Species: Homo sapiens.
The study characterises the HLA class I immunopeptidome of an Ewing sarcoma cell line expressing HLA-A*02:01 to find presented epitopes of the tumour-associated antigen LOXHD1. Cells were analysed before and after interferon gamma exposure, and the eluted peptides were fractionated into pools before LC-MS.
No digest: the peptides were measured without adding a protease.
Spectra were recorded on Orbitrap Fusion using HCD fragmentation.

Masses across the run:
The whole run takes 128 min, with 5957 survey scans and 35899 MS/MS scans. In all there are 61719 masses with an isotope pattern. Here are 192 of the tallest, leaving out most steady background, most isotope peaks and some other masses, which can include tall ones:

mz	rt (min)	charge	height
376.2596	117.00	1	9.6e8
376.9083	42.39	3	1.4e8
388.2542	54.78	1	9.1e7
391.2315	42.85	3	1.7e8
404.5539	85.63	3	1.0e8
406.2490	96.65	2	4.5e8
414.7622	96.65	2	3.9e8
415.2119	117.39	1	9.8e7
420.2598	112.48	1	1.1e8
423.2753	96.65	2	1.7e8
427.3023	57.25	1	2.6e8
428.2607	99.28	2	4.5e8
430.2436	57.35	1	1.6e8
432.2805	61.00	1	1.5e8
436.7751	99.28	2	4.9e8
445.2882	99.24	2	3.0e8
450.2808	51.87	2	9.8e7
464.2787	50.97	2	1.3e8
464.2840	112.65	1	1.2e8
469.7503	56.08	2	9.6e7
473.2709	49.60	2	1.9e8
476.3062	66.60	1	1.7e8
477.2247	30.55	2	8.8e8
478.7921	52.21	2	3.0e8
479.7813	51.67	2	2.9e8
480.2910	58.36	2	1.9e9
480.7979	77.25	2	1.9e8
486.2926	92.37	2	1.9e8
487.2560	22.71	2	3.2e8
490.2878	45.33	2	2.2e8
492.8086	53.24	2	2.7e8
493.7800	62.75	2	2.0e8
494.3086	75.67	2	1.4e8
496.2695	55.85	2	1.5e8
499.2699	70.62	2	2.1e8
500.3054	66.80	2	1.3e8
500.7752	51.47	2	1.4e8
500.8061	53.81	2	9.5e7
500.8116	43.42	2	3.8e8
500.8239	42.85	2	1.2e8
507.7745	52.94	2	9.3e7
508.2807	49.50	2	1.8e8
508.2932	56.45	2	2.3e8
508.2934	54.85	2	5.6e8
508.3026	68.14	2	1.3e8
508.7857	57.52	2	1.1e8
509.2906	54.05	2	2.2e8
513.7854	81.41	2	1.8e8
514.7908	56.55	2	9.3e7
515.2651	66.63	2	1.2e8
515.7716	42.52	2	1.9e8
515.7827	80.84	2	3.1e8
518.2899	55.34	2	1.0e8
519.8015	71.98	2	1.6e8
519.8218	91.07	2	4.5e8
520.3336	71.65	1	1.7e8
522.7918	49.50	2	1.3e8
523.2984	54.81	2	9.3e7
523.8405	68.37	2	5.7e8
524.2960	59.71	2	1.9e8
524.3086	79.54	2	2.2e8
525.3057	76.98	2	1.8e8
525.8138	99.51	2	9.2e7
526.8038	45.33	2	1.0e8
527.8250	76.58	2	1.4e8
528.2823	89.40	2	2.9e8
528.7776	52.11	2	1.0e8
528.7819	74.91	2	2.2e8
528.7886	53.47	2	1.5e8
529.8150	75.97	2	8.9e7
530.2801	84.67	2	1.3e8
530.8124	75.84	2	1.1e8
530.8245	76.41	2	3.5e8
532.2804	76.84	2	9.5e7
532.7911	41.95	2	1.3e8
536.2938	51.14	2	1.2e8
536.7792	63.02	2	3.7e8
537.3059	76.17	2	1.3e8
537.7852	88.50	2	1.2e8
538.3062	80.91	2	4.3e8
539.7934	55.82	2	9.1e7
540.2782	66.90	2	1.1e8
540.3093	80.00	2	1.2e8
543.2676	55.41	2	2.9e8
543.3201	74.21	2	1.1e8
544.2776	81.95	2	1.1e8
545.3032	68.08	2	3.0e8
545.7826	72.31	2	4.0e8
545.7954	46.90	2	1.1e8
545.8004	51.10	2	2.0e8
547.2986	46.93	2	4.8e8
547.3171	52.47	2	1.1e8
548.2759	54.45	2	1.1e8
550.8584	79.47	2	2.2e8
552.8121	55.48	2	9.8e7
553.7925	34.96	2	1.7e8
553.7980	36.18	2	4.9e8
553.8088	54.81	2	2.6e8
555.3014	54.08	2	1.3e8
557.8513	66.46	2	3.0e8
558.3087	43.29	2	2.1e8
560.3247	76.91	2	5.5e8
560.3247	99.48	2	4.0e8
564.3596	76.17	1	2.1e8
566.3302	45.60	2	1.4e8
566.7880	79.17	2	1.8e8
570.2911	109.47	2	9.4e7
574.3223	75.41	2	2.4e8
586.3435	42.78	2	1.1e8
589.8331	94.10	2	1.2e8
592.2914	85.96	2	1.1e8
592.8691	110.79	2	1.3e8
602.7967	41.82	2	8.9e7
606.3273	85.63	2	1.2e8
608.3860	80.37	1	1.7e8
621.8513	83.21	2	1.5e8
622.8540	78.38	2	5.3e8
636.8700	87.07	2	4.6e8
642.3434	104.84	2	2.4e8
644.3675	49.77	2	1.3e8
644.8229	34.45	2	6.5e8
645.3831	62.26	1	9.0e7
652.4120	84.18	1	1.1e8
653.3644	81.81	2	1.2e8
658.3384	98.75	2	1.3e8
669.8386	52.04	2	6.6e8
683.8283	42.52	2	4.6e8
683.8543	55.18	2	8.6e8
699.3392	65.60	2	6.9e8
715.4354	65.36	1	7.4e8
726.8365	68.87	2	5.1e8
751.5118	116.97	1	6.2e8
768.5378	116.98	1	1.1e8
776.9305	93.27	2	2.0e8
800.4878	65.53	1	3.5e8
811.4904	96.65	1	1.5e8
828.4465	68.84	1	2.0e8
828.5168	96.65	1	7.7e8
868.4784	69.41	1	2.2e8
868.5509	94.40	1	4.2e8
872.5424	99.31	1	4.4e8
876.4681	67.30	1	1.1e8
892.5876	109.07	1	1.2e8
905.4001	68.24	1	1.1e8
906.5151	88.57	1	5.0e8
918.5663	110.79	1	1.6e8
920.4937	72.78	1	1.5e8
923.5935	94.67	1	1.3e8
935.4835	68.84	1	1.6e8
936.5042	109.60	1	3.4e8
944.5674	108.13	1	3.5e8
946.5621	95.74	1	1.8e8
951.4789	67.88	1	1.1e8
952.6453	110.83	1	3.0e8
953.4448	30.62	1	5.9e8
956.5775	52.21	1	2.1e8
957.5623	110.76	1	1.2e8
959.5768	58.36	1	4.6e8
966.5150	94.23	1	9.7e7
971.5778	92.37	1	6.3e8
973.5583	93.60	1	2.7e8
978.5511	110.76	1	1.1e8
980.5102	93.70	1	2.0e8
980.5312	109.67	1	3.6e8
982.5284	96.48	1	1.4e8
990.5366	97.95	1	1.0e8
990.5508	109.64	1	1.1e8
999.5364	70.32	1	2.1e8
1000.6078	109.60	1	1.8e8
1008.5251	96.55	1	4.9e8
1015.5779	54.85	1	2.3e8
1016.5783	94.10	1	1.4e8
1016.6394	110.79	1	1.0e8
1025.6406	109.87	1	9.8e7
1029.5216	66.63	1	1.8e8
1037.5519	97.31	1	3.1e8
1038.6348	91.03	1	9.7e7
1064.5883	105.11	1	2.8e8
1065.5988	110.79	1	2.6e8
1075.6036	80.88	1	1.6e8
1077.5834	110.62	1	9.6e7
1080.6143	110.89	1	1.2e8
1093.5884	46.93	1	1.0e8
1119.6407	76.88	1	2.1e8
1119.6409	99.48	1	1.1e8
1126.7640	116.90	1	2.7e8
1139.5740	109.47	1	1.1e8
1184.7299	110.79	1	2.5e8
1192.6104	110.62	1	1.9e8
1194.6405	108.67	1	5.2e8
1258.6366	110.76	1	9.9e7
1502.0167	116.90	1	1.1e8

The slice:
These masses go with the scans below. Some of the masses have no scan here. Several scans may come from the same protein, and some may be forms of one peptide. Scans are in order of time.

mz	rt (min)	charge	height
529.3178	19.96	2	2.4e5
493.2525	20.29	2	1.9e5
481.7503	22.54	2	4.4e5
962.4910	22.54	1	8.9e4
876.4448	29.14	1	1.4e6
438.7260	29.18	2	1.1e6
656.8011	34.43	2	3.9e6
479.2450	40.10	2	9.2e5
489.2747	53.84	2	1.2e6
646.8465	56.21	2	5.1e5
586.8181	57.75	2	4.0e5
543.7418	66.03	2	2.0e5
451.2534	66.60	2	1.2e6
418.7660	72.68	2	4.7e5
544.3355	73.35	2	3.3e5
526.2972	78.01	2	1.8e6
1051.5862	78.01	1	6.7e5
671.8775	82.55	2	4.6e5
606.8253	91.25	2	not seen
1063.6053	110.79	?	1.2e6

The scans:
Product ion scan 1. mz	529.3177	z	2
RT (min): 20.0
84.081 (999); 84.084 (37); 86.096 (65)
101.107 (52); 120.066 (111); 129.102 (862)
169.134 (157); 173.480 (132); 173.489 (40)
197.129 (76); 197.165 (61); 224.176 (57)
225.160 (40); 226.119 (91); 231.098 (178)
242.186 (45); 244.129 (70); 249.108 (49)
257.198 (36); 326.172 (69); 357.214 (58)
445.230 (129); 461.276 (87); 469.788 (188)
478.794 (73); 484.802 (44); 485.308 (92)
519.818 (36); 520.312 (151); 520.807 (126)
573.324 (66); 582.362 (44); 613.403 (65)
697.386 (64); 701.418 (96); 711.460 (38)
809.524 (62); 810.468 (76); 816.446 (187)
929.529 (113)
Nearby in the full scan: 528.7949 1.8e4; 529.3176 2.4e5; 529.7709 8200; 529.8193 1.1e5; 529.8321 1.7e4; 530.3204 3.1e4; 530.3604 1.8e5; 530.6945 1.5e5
Peptide call: KLDKKPVET (confident, 99%)
Ion assignments: 84.081 imm K-NH3 | 86.096 imm L/I | 101.107 a1 | 120.066 y1 | 169.134 PV-CO internal | 197.129 PV internal | 224.176 b2-H2O | 225.160 b2-NH3 | 231.098 y2-H2O | 242.186 b2 | 244.129 DK internal | 249.108 y2 | 257.198 KK internal | 326.172 PVE internal | 357.214 b3 | 445.230 y4 | 461.276 b8-NH3(2+) | 469.788 b8(2+) | 485.308 b4 | 520.312 p-H2O(2+) | 520.807 p-NH3(2+) | 573.324 y5 | 613.403 b5 | 701.418 y6 | 809.524 b7 | 816.446 y7 | 929.529 y8

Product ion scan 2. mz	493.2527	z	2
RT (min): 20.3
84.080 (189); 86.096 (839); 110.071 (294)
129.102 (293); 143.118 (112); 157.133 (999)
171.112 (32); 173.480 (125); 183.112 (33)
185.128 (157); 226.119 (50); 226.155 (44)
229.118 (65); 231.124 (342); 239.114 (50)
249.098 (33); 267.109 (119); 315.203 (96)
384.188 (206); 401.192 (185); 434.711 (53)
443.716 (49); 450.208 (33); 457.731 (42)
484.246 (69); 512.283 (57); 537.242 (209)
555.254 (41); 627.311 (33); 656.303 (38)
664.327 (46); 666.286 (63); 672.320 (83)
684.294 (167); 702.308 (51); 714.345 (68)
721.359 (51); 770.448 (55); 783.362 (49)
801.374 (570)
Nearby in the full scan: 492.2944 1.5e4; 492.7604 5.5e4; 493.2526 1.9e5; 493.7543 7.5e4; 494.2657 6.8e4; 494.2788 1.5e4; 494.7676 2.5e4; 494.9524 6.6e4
Peptide call: AISSDKHEV (confident, 99%)
Ion assignments: 84.080 imm K-NH3 | 86.096 imm L/I | 110.071 imm H | 157.133 a2 | 185.128 b2 | 229.118 y2-H2O | 239.114 HE-CO internal | 249.098 HE-H2O internal | 267.109 HE internal | 384.188 y3 | 401.192 y7(2+) | 434.711 b8(2+) | 457.731 y8(2+) | 484.246 p-H2O(2+) | 512.283 y4 | 627.311 y5 | 714.345 y6 | 721.359 b7-H2O | 783.362 y7-H2O | 801.374 y7

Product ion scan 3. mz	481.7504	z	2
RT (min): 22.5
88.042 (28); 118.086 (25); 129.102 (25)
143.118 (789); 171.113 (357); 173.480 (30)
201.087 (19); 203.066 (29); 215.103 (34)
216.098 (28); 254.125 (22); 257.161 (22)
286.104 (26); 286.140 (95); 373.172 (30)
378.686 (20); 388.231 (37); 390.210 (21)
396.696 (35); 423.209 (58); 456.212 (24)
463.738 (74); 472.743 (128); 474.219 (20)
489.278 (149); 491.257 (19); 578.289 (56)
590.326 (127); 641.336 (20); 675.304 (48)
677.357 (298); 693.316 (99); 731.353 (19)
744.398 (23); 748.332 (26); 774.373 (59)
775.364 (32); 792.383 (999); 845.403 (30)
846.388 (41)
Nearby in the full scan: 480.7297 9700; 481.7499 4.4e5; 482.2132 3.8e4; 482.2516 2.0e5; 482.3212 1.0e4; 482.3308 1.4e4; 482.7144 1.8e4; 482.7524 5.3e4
Peptide call: AVDSTTNRV (confident, 99%)
Ion assignments: 118.086 y1 | 143.118 a2 | 171.113 b2 | 203.066 DS internal | 215.103 VD internal | 216.098 TN internal | 257.161 y2-NH3 | 286.140 b3 | 373.172 b4 | 388.231 y3 | 396.696 y7(2+) | 423.209 b8(2+) | 456.212 b5-H2O | 472.743 p-H2O(2+) | 474.219 b5 | 489.278 y4 | 590.326 y5 | 677.357 y6 | 774.373 y7-H2O | 775.364 y7-NH3 | 792.383 y7 | 845.403 b8

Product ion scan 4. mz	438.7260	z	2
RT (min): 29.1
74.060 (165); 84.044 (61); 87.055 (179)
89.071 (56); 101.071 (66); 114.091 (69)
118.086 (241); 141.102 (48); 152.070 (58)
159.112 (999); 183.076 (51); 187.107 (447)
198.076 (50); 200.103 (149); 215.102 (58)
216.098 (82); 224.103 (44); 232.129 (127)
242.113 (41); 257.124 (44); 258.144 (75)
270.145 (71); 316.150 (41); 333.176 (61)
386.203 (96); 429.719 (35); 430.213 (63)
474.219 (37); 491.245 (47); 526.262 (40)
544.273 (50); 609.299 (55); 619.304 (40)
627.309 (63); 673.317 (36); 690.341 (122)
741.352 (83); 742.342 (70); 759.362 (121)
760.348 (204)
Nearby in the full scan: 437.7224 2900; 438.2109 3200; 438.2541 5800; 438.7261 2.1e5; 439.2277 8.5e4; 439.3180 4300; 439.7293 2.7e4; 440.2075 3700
Peptide call: SVAQGTTNV (confident, 99%)
Ion assignments: 74.060 imm T | 84.044 imm Q-NH3 | 87.055 imm N | 101.071 imm Q | 118.086 y1 | 159.112 a2 | 187.107 b2 | 200.103 AQ internal | 215.102 y2-NH3 | 216.098 TN internal | 232.129 y2 | 257.124 AQG internal | 258.144 b3 | 316.150 y3-NH3 | 333.176 y3 | 386.203 b4 | 429.719 p-H2O(2+) | 430.213 p-NH3(2+) | 474.219 y5-NH3 | 491.245 y5 | 526.262 b6-H2O | 544.273 b6 | 619.304 y6 | 627.309 b7-H2O | 673.317 y7-NH3 | 690.341 y7 | 741.352 b8-H2O | 742.342 b8-NH3 | 759.362 b8

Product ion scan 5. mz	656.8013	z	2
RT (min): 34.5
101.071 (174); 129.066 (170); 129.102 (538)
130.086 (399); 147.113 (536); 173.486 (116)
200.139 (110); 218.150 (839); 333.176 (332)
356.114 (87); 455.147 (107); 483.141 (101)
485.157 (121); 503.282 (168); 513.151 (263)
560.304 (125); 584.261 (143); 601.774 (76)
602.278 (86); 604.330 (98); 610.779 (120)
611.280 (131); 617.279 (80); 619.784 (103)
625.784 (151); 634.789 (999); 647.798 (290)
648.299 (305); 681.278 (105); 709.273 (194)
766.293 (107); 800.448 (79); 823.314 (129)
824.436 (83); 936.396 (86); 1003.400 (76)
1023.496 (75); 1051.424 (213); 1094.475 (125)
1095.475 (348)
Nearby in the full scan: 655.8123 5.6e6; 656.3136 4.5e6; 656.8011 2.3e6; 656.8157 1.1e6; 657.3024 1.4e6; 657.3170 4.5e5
Peptide call: none found

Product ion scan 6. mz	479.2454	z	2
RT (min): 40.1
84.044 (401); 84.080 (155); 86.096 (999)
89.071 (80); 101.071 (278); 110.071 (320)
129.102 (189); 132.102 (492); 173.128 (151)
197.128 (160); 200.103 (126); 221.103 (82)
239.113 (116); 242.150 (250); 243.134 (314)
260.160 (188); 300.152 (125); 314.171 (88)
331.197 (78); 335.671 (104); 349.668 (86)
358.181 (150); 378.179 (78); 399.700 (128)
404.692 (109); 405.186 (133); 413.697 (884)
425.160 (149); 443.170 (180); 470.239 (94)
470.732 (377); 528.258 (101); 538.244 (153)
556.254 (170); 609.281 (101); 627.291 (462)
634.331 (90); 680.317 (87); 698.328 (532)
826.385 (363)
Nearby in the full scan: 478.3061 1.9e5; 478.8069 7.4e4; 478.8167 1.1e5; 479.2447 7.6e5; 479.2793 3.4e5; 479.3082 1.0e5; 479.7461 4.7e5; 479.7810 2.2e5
Peptide call: GM[Oxidation]HTIAAQL (confident, 99%)
Ion assignments: 84.044 imm Q-NH3 | 86.096 imm L/I | 101.071 imm Q | 110.071 imm H | 132.102 y1 | 200.103 AQ internal | 221.103 HT-H2O internal | 239.113 HT internal | 242.150 y2-H2O | 243.134 y2-NH3 | 260.160 y2 | 314.171 y3-NH3 | 331.197 y3 | 349.668 b7(2+) | 404.692 b8-H2O(2+) | 405.186 b8-NH3(2+) | 413.697 b8(2+) | 425.160 b4-H2O | 443.170 b4 | 470.239 p-H2O(2+) | 470.732 p-NH3(2+) | 528.258 a5 | 538.244 b5-H2O | 556.254 b5 | 609.281 b6-H2O | 627.291 b6 | 634.331 b7-CH4SO | 680.317 b7-H2O | 698.328 b7 | 826.385 b8

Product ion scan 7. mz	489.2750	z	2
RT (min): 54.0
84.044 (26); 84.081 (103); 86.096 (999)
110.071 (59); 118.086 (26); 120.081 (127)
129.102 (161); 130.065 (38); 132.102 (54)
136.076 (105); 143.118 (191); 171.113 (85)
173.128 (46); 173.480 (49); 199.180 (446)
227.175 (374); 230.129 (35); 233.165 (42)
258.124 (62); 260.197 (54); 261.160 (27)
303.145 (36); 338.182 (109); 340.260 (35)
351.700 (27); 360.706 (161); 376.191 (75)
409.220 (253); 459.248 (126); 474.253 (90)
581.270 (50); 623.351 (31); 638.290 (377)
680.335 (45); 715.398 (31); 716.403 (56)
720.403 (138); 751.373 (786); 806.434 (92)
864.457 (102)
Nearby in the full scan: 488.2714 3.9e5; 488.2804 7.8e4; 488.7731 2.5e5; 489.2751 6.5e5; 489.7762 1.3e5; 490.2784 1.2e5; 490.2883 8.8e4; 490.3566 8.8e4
Peptide call: ILLGGDYRA (confident, 99%)
Ion assignments: 86.096 imm L/I | 136.076 imm Y | 143.118 LG-CO internal | 171.113 LG internal | 199.180 a2 | 227.175 b2 | 340.260 b3 | 376.191 y7(2+) | 409.220 y3 | 581.270 y5 | 638.290 y6 | 751.373 y7 | 864.457 y8

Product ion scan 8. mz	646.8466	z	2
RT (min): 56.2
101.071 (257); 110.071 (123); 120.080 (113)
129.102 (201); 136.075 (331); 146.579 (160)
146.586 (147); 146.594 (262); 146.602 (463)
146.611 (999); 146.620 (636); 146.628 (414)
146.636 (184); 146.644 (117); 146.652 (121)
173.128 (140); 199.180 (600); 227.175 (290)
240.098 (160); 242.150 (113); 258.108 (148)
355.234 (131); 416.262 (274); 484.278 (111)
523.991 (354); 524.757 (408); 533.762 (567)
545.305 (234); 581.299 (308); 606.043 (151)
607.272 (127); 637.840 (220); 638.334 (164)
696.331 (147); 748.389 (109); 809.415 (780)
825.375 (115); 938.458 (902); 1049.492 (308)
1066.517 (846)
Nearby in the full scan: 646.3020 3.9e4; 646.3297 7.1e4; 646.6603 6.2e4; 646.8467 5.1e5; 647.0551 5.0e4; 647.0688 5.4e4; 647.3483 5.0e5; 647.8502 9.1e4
Peptide call: LLQEYTEQRL (confident, 99%)
Ion assignments: 101.071 imm Q | 136.075 imm Y | 199.180 a2 | 227.175 b2 | 240.098 QE-H2O internal | 242.150 LQ internal | 258.108 QE internal | 355.234 b3 | 416.262 y3 | 484.278 b4 | 524.757 y8-H2O(2+) | 533.762 y8(2+) | 545.305 y4 | 581.299 b9(2+) | 637.840 p-H2O(2+) | 638.334 p-NH3(2+) | 748.389 b6 | 809.415 y6 | 938.458 y7 | 1049.492 y8-NH3 | 1066.517 y8

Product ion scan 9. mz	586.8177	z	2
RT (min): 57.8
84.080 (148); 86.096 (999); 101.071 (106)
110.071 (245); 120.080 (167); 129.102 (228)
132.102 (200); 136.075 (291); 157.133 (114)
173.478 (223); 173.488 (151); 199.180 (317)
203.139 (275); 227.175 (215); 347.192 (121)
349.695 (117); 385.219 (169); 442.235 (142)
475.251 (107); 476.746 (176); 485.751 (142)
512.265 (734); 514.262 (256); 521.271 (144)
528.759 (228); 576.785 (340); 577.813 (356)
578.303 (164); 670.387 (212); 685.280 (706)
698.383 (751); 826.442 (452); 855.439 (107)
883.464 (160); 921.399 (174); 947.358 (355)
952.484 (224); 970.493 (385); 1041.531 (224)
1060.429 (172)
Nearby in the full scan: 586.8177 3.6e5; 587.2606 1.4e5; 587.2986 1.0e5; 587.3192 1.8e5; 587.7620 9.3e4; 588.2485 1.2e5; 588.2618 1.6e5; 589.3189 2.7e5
Peptide call: RLDEALQGSAL (confident, 99%)
Ion assignments: 86.096 imm L/I | 101.071 imm Q | 132.102 y1 | 203.139 y2 | 347.192 y4 | 349.695 b6(2+) | 385.219 b3 | 442.235 b8(2+) | 475.251 y5 | 476.746 b9-H2O(2+) | 485.751 b9(2+) | 512.265 b10-H2O(2+) | 514.262 b4 | 521.271 b10(2+) | 577.813 p-H2O(2+) | 578.303 p-NH3(2+) | 670.387 a6 | 698.383 b6 | 826.442 b7 | 883.464 b8 | 952.484 b9-H2O | 970.493 b9 | 1041.531 b10

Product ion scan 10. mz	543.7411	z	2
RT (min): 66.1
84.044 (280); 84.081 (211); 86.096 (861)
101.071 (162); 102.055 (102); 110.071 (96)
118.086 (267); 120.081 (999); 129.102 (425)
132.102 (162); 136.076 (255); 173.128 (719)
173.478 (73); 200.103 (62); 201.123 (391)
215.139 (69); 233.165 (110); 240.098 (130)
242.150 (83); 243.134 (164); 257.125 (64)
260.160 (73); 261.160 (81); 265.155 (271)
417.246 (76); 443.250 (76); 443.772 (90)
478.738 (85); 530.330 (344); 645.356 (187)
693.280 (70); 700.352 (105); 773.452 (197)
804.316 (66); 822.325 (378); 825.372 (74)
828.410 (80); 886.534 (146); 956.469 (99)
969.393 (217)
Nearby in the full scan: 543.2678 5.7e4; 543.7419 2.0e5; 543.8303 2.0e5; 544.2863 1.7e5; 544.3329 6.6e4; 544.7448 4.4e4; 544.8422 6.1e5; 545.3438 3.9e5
Peptide call: AQQDSYEFV (probable, 95%)
Ion assignments: 84.044 imm E-H2O | 101.071 imm Q | 102.055 imm E | 118.086 y1 | 120.081 imm F | 136.076 imm Y | 200.103 b2 | 265.155 y2 | 693.280 b6 | 804.316 b7-H2O | 822.325 b7 | 969.393 b8

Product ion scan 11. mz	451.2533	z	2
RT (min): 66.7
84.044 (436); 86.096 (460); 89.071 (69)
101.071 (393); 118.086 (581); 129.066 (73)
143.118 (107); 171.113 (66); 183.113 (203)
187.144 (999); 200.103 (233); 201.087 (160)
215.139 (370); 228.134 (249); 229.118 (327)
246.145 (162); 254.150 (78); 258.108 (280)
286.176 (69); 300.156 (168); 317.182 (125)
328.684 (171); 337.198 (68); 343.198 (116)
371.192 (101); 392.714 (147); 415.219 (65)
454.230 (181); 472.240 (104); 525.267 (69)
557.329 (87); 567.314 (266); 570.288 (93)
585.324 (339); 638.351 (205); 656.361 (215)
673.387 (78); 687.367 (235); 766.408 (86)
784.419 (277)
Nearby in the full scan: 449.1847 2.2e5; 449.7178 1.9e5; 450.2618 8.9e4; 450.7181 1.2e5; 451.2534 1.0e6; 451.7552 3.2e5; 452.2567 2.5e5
Peptide call: unidentified

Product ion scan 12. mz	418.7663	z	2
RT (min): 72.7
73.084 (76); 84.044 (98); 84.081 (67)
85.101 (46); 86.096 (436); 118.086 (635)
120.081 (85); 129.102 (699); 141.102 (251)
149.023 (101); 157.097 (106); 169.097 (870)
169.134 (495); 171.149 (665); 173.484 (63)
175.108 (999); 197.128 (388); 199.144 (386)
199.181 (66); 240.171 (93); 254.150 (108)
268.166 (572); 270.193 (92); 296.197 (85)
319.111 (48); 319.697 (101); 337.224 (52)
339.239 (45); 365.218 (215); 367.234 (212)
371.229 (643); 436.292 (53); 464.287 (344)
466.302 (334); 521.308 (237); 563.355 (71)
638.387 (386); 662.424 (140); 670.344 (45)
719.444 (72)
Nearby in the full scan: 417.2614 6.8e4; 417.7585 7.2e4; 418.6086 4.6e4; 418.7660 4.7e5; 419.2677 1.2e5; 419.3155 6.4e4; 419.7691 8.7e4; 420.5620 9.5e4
Peptide call: VVAPPGVVV (likely, 80%)
Ion assignments: 118.086 y1 | 171.149 a2 | 199.144 b2 | 254.150 PGV internal | 268.166 VAP internal | 339.239 a4 | 365.218 VAPP internal | 367.234 b4 | 436.292 a5 | 464.287 b5 | 521.308 b6 | 638.387 y7 | 719.444 b8

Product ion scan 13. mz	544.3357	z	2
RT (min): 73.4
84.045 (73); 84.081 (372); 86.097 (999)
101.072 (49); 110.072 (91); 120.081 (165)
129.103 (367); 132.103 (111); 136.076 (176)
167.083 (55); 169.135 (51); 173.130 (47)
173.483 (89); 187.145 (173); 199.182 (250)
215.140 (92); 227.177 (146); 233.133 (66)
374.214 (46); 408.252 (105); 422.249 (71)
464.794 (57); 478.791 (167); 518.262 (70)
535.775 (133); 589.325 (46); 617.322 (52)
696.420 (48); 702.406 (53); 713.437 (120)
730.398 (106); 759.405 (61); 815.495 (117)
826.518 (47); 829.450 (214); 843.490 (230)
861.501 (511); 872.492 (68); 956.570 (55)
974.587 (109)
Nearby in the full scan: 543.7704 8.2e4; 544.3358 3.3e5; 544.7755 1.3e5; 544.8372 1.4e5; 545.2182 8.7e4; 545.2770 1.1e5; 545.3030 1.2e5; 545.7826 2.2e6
Peptide call: ILAQRNFLL (confident, 99%)
Ion assignments: 84.045 imm Q-NH3 | 86.097 imm L/I | 101.072 imm Q | 120.081 imm F | 132.103 y1 | 199.182 a2 | 227.177 b2 | 422.249 b7(2+) | 478.791 b8(2+) | 696.420 b6 | 815.495 a7 | 843.490 b7 | 861.501 y7 | 956.570 b8 | 974.587 y8

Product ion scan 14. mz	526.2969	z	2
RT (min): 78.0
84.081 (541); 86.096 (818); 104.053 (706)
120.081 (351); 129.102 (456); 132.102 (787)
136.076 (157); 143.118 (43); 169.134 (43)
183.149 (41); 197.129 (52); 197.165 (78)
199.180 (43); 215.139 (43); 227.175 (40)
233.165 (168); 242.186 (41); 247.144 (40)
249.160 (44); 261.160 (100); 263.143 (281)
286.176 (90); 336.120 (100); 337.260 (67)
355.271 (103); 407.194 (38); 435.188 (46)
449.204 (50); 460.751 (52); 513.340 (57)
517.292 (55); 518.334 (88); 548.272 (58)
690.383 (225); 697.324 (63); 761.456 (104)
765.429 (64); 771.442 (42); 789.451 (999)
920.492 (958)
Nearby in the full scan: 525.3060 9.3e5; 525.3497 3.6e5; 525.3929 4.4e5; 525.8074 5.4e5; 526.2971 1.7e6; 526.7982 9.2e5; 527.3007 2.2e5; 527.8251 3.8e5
Peptide call: KLLYGDVML (confident, 99%)
Ion assignments: 84.081 imm K-NH3 | 86.096 imm L/I | 104.053 imm M | 132.102 y1 | 136.076 imm Y | 199.180 LL-CO internal | 227.175 LL internal | 242.186 b2 | 263.143 y2 | 336.120 YGD internal | 337.260 b3-H2O | 355.271 b3 | 435.188 YGDV internal | 449.204 LYGD internal | 460.751 b8(2+) | 517.292 p-H2O(2+) | 518.334 b4 | 690.383 b6 | 697.324 y6 | 761.456 a7 | 771.442 b7-H2O | 789.451 b7 | 920.492 b8

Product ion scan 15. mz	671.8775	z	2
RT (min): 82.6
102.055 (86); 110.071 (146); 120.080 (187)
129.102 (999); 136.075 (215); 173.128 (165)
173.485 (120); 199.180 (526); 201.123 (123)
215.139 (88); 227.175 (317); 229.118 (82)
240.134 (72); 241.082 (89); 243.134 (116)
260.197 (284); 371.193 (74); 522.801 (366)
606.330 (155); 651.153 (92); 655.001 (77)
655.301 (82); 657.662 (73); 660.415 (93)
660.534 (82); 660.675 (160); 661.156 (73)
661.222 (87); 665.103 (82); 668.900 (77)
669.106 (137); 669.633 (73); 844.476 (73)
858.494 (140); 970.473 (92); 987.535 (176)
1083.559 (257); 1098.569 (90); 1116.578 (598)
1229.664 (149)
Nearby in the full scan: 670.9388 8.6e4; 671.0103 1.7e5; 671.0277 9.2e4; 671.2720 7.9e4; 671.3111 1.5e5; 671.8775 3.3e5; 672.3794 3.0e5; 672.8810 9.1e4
Peptide call: ILEEDLEQIKL (confident, 99%)
Ion assignments: 102.055 imm E | 199.180 a2 | 227.175 b2 | 260.197 y2 | 371.193 LEQ internal | 606.330 b10(2+) | 858.494 y7 | 970.473 b8 | 987.535 y8 | 1083.559 b9 | 1098.569 y9-H2O | 1116.578 y9 | 1229.664 y10

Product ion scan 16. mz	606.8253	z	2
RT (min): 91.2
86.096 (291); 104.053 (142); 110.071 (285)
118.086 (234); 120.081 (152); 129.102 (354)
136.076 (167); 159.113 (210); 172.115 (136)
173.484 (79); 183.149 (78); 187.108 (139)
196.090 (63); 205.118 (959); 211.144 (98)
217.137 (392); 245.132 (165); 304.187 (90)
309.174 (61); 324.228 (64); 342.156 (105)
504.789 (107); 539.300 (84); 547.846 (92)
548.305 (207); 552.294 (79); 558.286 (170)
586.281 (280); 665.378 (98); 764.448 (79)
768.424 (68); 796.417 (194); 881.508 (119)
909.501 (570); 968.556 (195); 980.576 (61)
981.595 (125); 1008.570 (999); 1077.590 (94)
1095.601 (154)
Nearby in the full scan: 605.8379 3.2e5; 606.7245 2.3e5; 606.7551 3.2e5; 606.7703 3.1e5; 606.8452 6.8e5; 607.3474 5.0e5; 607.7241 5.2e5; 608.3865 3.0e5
Peptide call: unassigned
Part of the spectrum fits: MLFGHPLLVSV, charge 2, m/z 606.85; its peaks: 118.086 y1 | 205.118 y2 | 245.132 b2 | 304.187 y3 | 586.281 b5 | 796.417 b7 | 909.501 b8 | 968.556 y9 | 1008.570 b9 | 1095.601 b10

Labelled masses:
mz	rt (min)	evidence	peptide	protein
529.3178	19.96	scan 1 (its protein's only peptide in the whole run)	KLDKKPVET	CCNT2 (rests on one peptide)
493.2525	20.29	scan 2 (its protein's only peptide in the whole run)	AISSDKHEV	SPTBN1 (rests on one peptide)
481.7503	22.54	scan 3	AVDSTTNRV	EIF2B5
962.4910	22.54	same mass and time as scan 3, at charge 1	AVDSTTNRV	EIF2B5
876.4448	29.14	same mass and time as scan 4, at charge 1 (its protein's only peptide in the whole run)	SVAQGTTNV	MKI67 (rests on one peptide)
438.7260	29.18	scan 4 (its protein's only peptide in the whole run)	SVAQGTTNV	MKI67 (rests on one peptide)
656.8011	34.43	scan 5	unknown	-
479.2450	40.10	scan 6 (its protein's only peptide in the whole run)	GM[Oxidation]HTIAAQL	ANKFY1 (rests on one peptide)
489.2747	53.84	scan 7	ILLGGDYRA	AMOT
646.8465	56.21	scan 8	LLQEYTEQRL	SVIL
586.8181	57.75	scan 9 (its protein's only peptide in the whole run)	RLDEALQGSAL	CCDC142 (rests on one peptide)
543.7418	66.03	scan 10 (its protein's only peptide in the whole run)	AQQDSYEFV	BARD1 (rests on one peptide)
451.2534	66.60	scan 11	unknown	-
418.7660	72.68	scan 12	VVAPPGVVV (uncertain)	EIF2B5, if the peptide is right
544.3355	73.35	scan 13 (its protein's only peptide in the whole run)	ILAQRNFLL	HSD17B2 (rests on one peptide)
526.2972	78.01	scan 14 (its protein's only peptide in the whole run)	KLLYGDVML	KRBOX5 (rests on one peptide)
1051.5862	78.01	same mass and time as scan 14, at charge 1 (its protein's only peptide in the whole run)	KLLYGDVML	KRBOX5 (rests on one peptide)
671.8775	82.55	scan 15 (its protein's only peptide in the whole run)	ILEEDLEQIKL	CEP250 (rests on one peptide)
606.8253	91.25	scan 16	unknown	-
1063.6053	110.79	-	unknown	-